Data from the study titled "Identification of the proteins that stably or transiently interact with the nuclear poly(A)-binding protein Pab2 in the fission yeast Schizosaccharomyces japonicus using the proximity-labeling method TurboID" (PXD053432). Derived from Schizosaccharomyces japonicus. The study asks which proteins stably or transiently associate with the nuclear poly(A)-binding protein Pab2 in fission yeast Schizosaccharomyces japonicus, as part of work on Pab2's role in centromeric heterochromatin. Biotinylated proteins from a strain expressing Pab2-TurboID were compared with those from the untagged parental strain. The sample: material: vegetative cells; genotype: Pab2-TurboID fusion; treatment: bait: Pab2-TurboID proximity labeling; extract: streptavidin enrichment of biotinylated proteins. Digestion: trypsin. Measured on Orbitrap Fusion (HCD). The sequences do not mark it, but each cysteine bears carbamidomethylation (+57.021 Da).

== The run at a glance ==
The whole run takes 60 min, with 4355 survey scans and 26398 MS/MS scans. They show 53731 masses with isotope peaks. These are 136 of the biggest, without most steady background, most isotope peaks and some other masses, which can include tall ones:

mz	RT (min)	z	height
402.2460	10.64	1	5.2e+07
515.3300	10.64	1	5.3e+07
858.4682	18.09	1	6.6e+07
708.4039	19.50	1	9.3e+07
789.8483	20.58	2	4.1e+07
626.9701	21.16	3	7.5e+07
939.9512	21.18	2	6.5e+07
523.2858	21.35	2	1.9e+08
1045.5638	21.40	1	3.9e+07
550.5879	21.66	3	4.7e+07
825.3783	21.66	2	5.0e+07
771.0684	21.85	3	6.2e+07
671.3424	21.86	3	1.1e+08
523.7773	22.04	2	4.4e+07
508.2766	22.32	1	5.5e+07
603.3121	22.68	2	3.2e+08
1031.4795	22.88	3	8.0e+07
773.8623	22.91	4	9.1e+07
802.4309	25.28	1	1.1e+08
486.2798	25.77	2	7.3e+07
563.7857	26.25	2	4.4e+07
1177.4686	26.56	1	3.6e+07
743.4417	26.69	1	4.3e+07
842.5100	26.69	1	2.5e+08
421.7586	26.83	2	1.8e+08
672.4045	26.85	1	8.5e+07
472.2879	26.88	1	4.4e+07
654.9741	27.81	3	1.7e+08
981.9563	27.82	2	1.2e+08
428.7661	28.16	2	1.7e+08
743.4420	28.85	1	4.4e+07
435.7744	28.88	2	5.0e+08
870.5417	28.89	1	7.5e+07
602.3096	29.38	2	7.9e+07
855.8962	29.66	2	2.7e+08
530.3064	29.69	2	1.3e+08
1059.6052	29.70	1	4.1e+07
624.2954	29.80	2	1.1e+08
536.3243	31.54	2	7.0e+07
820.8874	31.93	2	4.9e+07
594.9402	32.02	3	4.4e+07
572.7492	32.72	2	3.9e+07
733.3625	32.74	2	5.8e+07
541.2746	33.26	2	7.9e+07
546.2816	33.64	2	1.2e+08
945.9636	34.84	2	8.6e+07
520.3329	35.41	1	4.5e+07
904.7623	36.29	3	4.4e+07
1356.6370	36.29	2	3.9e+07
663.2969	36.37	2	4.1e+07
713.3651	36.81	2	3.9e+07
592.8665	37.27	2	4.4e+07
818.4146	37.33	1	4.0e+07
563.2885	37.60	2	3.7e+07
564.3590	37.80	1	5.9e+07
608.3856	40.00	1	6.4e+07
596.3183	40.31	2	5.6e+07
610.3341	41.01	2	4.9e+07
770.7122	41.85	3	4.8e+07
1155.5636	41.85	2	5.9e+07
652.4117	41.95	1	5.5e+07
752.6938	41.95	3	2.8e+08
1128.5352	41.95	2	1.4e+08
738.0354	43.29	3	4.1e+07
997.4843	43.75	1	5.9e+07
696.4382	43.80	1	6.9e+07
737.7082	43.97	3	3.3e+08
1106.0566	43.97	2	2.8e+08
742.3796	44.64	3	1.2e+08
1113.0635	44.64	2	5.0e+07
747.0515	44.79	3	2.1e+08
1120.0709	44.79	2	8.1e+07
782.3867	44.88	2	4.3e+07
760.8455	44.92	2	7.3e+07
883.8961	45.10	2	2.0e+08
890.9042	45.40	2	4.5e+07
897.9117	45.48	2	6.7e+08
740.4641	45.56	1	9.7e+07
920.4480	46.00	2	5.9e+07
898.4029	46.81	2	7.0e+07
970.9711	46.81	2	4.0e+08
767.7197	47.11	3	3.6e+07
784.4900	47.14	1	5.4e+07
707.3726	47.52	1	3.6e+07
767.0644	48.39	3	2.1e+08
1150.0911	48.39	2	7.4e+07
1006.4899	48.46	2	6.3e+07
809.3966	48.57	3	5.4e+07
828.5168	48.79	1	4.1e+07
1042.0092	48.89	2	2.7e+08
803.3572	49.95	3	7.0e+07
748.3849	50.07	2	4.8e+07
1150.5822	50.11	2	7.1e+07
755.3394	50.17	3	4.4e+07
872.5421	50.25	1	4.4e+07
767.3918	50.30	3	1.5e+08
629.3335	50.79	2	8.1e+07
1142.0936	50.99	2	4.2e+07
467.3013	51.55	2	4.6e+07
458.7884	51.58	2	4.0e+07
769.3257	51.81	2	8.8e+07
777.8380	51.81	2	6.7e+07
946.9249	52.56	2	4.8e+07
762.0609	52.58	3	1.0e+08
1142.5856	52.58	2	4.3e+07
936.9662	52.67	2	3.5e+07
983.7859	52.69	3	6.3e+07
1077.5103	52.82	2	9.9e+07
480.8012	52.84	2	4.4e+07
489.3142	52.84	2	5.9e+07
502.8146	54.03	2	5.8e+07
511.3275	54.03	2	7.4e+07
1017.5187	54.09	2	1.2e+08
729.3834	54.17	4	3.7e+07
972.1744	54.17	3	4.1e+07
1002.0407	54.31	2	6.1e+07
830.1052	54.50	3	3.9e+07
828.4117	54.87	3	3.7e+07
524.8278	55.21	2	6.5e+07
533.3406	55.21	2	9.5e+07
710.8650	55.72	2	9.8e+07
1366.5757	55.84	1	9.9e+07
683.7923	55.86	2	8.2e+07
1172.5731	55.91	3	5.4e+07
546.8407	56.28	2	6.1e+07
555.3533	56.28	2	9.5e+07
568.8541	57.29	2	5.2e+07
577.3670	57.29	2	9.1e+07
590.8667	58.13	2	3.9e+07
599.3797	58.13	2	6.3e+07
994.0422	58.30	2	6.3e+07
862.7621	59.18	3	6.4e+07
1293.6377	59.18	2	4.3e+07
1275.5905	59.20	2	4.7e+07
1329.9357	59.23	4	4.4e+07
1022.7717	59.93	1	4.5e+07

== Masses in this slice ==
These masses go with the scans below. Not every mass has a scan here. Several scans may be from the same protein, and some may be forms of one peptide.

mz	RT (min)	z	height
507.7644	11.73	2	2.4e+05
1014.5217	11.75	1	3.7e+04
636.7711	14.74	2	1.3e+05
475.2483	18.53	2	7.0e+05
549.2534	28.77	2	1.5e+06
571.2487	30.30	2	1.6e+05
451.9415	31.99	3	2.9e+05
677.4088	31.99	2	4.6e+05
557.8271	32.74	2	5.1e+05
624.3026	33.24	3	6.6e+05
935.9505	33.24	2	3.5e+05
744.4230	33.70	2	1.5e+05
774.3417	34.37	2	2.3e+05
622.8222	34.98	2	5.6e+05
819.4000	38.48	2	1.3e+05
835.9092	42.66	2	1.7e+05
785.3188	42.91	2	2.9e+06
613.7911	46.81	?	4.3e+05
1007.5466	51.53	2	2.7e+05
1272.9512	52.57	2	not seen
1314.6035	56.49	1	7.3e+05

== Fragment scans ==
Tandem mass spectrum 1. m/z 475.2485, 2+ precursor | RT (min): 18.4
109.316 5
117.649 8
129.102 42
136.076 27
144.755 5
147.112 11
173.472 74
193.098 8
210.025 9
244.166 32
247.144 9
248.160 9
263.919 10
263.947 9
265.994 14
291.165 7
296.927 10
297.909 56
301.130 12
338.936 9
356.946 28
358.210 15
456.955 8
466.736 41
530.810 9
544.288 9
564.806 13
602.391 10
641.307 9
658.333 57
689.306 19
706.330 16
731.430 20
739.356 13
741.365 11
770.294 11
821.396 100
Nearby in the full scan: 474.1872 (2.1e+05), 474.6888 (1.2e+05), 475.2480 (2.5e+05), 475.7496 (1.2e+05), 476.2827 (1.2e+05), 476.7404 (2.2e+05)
ID: KYNWNPK (prob. 99%)
From: Ribosomal protein L37 (rpl37b, B6K006)
Assigned peaks:
147.112 → y1
244.166 → y2
358.210 → y3
544.288 → y4
658.333 → y5
821.396 → y6
706.330 → b5
129.102 → y1-H2O
641.307 → y5-NH3
689.306 → b5-NH3
466.736 → parent-NH3^2+
301.130 → int NW
136.076 → Imm-Y

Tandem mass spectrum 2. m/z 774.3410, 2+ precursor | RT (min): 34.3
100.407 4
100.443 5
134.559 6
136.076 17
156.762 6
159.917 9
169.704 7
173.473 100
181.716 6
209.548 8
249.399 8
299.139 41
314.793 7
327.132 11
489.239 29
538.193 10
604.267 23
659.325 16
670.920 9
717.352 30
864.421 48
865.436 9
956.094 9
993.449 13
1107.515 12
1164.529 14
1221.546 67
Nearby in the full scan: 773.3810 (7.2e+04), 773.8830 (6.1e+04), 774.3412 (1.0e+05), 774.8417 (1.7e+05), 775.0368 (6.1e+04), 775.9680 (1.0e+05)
ID: YYGGNEFIDQGER (prob. 99%)
From: Serine hydroxymethyltransferase (shm2, B6K5E0)
Assigned peaks:
489.239 → y4
604.267 → y5
717.352 → y6
864.421 → y7
993.449 → y8
1107.515 → y9
1164.529 → y10
1221.546 → y11
327.132 → b2
538.193 → b5-NH3
299.139 → a2
136.076 → Imm-Y

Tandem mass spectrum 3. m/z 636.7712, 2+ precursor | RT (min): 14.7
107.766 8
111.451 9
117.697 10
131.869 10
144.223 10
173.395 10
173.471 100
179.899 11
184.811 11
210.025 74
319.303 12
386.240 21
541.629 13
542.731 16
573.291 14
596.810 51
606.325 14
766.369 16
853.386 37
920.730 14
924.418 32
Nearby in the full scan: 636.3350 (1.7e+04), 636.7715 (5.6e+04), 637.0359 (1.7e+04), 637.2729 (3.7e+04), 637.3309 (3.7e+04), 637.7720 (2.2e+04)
ID: STCASCGYPAAK (prob. 99%)
From: Ribosomal protein L37 (rpl37b, B6K006)
Assigned peaks:
386.240 → y4
606.325 → y6
853.386 → y8
924.418 → y9
542.731 → y10^2+

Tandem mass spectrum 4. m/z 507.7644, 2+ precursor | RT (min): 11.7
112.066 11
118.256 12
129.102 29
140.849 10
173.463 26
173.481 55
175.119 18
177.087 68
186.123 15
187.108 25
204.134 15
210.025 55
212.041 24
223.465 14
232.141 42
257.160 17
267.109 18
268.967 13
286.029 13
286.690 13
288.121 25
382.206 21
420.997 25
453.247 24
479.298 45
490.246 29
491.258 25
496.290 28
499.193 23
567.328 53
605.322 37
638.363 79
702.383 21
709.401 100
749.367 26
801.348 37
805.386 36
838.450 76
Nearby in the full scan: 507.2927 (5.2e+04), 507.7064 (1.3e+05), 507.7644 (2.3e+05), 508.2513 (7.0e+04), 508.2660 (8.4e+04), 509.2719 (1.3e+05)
ID: AGKPAAAAAESA (prob. 99%)
From: Ribosomal protein L37 (rpl37b, B6K006)
Assigned peaks:
177.087 → y2
257.160 → b3
496.290 → b6
567.328 → b7
638.363 → b8
709.401 → b9
838.450 → b10
288.121 → y3-H2O
453.247 → int PAAAAA

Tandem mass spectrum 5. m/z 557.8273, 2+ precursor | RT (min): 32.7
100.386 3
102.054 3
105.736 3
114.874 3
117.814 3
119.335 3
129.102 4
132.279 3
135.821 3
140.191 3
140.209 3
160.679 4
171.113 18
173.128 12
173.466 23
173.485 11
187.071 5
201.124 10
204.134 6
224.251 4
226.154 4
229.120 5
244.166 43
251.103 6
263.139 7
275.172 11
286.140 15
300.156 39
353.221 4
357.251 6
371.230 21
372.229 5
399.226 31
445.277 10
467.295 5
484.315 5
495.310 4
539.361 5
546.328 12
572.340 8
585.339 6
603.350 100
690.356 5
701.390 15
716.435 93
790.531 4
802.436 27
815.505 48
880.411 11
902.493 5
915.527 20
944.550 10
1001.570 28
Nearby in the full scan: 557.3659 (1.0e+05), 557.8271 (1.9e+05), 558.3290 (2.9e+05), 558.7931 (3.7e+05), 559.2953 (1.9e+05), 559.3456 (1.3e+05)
ID: LGEVIGTGIAGK (prob. 99%)
From: argininosuccinate lyase (arg41, B6JY01)
Assigned peaks:
204.134 → y2
275.172 → y3
445.277 → y5
546.328 → y6
603.350 → y7
716.435 → y8
815.505 → y9
944.550 → y10
1001.570 → y11
171.113 → b2
300.156 → b3
399.226 → b4
129.102 → y1-H2O
371.230 → y4-NH3
585.339 → y7-H2O
187.071 → int GE
201.124 → int EV-CO
229.120 → int EV
286.140 → int GEV
102.054 → Imm-E

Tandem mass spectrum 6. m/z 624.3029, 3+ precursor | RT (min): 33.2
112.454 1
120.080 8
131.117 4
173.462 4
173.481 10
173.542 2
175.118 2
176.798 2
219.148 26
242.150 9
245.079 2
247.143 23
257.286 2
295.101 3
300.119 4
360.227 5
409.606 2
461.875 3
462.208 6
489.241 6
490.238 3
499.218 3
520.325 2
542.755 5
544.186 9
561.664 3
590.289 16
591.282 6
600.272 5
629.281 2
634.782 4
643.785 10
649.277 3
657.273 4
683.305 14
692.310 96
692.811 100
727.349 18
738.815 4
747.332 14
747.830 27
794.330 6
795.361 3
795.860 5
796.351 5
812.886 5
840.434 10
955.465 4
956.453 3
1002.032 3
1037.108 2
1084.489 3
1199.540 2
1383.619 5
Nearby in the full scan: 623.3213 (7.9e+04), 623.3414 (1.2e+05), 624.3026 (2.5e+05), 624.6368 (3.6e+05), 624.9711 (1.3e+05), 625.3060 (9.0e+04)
ID: FVLQPSDEDIHTANER (prob. 99%)
From: argininosuccinate lyase (arg41, B6JY01)
Assigned peaks:
175.118 → y1
489.241 → y4
590.289 → y5
727.349 → y6
840.434 → y7
955.465 → y8
1084.489 → y9
542.755 → y9^2+
1199.540 → y10
600.272 → y10^2+
643.785 → y11^2+
1383.619 → y12
692.310 → y12^2+
812.886 → y14^2+
247.143 → b2
360.227 → b3
634.782 → y11-H2O^2+
683.305 → y12-H2O^2+
747.332 → y13-H2O^2+
747.830 → y13-NH3^2+
219.148 → a2
242.150 → int LQ
245.079 → int DE
300.119 → int PSD
544.186 → int PSDED
657.273 → int PSDEDI
120.080 → Imm-F
692.811 → y12^2+ M+1

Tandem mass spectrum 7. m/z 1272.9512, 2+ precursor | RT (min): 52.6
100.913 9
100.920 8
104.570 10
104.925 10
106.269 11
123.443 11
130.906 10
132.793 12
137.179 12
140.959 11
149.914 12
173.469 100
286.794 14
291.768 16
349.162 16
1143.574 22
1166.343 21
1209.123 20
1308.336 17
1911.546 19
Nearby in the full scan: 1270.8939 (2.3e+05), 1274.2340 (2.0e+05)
ID: no peptide assigned

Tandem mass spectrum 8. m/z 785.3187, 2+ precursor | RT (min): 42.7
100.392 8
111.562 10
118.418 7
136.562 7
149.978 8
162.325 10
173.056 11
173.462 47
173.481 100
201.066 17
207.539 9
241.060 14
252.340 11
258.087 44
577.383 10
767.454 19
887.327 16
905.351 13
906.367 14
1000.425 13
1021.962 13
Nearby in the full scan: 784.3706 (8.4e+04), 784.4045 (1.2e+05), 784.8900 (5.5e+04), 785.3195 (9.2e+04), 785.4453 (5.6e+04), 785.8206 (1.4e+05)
ID: no peptide assigned

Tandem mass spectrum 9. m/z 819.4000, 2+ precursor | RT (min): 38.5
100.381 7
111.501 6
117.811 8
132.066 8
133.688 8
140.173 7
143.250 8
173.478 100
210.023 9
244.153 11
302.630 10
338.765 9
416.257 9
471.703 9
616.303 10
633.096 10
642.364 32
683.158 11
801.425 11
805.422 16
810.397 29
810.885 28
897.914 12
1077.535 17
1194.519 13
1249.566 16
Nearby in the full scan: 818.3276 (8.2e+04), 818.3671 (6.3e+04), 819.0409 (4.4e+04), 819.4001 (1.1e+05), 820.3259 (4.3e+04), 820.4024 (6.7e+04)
ID: QFLGDGSQYPEIQR (prob. 90%)
From: Serine hydroxymethyltransferase (shm2, B6K5E0)
Assigned peaks:
416.257 → y3
642.364 → y5
805.422 → y6
1077.535 → y9
1249.566 → y11
810.397 → parent-H2O^2+
810.885 → parent-NH3^2+

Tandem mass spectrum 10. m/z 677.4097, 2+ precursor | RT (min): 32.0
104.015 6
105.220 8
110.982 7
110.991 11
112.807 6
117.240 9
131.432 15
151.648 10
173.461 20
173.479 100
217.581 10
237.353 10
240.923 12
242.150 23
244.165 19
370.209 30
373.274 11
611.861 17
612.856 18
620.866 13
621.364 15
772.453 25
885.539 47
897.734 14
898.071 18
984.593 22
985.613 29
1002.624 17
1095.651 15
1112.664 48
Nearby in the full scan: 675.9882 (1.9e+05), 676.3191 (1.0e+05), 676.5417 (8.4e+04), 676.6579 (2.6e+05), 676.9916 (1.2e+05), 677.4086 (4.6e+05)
ID: IQQVLESALKPK (prob. 99%)
From: BolA domain UV induced protein Uvi31 (uvi31, B6K4H1)
Assigned peaks:
244.165 → y2
772.453 → y7
885.539 → y8
1112.664 → y10
620.866 → y11^2+
242.150 → b2
370.209 → b3
1095.651 → y10-NH3
611.861 → y11-H2O^2+
621.364 → y11^2+ M+1

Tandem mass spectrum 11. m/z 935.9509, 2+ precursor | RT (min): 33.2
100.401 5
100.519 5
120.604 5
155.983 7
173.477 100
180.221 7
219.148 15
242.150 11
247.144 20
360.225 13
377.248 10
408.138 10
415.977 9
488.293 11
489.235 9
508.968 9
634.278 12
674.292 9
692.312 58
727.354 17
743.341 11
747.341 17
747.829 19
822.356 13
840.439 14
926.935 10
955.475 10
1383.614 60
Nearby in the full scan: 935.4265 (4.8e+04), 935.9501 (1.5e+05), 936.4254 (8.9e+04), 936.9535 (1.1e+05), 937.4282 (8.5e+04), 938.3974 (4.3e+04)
The same neutral mass as scan 6, at another charge and at about the same time. Shared peaks include that scan's b2, b3, y4, y6, y7, y8, y12 and y12^2+.
ID: FVLQPSDEDIHTANER (prob. 90%)
From: argininosuccinate lyase (arg41, B6JY01)
Assigned peaks:
489.235 → y4
727.354 → y6
840.439 → y7
955.475 → y8
1383.614 → y12
692.312 → y12^2+
247.144 → b2
360.225 → b3
488.293 → b4
747.341 → y13-H2O^2+
747.829 → y13-NH3^2+
219.148 → a2
926.935 → parent-H2O^2+
242.150 → int LQ

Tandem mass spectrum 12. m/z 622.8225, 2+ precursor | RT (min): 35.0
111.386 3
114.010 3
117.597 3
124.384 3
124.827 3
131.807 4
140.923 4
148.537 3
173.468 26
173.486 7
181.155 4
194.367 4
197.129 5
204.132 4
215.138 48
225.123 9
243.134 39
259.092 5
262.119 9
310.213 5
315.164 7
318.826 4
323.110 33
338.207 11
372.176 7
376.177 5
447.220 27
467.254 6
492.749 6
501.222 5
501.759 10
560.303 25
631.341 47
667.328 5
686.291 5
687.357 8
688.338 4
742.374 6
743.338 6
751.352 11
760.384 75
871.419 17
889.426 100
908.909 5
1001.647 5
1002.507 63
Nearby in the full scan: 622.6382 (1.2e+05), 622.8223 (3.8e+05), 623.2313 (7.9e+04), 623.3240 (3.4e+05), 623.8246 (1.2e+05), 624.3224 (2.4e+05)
ID: EIIEEAINEGK (prob. 99%)
From: DNAJC9 family DNAJ domain-containing protein (djc9, B6JYK9)
Assigned peaks:
204.132 → y2
447.220 → y4
560.303 → y5
631.341 → y6
760.384 → y7
889.426 → y8
1002.507 → y9
501.759 → y9^2+
243.134 → b2
315.164 → y3-H2O
742.374 → y7-H2O
871.419 → y8-H2O
492.749 → y9-H2O^2+
225.123 → b2-H2O
338.207 → b3-H2O
467.254 → b4-H2O
667.328 → b6-H2O
215.138 → a2
259.092 → int EE
372.176 → int IEE

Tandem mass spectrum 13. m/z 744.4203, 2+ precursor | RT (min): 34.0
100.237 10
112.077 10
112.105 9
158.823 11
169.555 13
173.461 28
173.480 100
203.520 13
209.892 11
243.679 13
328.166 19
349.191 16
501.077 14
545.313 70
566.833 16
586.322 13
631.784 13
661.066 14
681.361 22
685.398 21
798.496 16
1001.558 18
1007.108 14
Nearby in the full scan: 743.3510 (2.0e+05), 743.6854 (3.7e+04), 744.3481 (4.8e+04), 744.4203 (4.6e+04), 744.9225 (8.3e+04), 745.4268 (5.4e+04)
ID: LNEPVHIVVGTPGR (prob. 90%)
From: RNA helicase (ste13, B6K3H3)
Assigned peaks:
586.322 → y6
685.398 → y7
798.496 → y8
1001.558 → b9

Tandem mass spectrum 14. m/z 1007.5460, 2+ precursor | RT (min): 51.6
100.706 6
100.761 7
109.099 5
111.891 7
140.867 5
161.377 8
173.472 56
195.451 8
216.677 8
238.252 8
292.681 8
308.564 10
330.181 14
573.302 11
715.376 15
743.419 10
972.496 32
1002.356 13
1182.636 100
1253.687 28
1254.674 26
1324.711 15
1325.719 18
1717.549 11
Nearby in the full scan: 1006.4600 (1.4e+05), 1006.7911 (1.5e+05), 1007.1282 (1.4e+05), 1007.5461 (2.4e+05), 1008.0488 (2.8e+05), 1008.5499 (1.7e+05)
ID: FTVVSGVAAPLPIANVDTDK (prob. 60%); or another sequence or form (prob. 40%)
From: 3-isopropylmalate dehydratase (leu2, B6K3Q2), if the peptide is right
Assigned peaks:
972.496 → y9
1182.636 → y11
1253.687 → y12
1324.711 → y13
330.181 → b3-H2O
573.302 → b6-H2O
743.419 → b8-H2O
1325.719 → y13 M+1

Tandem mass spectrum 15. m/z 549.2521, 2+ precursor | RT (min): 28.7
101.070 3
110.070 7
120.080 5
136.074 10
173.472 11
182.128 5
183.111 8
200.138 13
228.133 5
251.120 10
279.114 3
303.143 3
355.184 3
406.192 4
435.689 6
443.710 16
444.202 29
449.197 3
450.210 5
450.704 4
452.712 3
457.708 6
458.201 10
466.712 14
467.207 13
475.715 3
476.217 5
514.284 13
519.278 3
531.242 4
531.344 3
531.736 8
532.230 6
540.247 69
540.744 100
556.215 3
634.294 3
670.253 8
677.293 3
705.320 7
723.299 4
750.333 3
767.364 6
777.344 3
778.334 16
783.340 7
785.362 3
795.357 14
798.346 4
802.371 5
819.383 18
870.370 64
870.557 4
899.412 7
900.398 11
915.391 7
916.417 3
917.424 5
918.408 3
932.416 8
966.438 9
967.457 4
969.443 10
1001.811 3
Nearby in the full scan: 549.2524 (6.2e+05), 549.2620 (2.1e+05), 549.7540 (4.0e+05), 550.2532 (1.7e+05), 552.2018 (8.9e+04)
ID: MFNADIDGSK (prob. 35%); or another sequence or form (prob. 65%)
From: argininosuccinate lyase (arg41, B6JY01), if the peptide is right
Assigned peaks:
406.192 → y4
519.278 → y5
634.294 → y6
819.383 → y8
966.438 → y9
279.114 → b2
802.371 → y8-NH3
251.120 → a2
540.247 → parent-H2O^2+
540.744 → parent-NH3^2+
120.080 → Imm-F

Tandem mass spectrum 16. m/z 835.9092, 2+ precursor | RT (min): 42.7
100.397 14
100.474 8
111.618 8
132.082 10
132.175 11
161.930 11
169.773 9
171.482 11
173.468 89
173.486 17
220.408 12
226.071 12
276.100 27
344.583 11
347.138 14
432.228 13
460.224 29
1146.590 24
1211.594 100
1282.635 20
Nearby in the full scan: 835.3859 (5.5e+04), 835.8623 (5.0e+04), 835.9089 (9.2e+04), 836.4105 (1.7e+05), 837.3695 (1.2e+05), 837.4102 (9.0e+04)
ID: AGM[Oxidation]IAPDQVTFDYVK (prob. 60%); or another sequence or form (prob. 40%)
From: 3-isopropylmalate dehydratase (leu2, B6K3Q2), if the peptide is right
Assigned peaks:
1211.594 → y10
1282.635 → y11
276.100 → b3
460.224 → b5
432.228 → a5

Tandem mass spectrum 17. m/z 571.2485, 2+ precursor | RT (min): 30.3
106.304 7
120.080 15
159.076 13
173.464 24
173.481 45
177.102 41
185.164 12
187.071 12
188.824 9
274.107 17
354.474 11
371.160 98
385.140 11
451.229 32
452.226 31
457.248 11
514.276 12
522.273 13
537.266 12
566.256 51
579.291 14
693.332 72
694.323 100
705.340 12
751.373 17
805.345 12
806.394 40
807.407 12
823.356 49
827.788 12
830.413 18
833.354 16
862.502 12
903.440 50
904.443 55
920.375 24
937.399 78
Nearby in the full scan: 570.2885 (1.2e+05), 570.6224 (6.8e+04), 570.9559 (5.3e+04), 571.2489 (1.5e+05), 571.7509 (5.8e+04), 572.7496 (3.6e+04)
ID: GFNEQDFER (prob. 99%)
From: Serine hydroxymethyltransferase (shm2, B6K5E0)
Assigned peaks:
451.229 → y3
566.256 → y4
823.356 → y6
937.399 → y7
805.345 → y6-H2O
920.375 → y7-NH3
177.102 → a2
120.080 → Imm-F

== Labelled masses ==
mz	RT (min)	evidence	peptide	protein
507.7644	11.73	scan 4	AGKPAAAAAESA	rpl37b
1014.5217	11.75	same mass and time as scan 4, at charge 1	AGKPAAAAAESA	rpl37b
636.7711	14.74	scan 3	STCASCGYPAAK	rpl37b
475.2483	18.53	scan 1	KYNWNPK	rpl37b
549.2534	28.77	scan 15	MFNADIDGSK (only a guess)	arg41, if the peptide is right
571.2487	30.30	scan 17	GFNEQDFER	shm2
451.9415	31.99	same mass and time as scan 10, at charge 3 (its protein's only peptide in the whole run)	IQQVLESALKPK	uvi31 (rests on one peptide)
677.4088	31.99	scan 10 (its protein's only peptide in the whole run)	IQQVLESALKPK	uvi31 (rests on one peptide)
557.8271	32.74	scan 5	LGEVIGTGIAGK	arg41
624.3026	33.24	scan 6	FVLQPSDEDIHTANER	arg41
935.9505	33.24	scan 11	FVLQPSDEDIHTANER	arg41
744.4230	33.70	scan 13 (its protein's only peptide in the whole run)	LNEPVHIVVGTPGR	ste13 (rests on one peptide)
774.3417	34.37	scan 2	YYGGNEFIDQGER	shm2
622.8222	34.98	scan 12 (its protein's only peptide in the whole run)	EIIEEAINEGK	djc9 (rests on one peptide)
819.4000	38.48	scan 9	QFLGDGSQYPEIQR	shm2
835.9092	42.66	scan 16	AGM[Oxidation]IAPDQVTFDYVK (uncertain)	leu2, if the peptide is right
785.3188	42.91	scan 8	not assigned	-
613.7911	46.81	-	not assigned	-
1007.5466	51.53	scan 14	FTVVSGVAAPLPIANVDTDK (uncertain)	leu2, if the peptide is right
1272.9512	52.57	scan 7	not assigned	-
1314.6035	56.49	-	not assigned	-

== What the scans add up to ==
- Scans 1, 3 and 4: 3 peptides of Ribosomal protein L37 (rpl37b, B6K006). These scans cover residues 32-43, 46-52 and 80-91 of its 91 residues.
- Scans 2, 9 and 17: 3 peptides of Serine hydroxymethyltransferase (shm2, B6K5E0). These scans cover residues 92-104, 421-429 and 461-474 of its 490 residues.
- Scans 5, 6 and 11: 2 peptides of argininosuccinate lyase (arg41, B6JY01). These scans cover residues 78-93 and 95-106 of its 464 residues. Scan 15 may belong here too.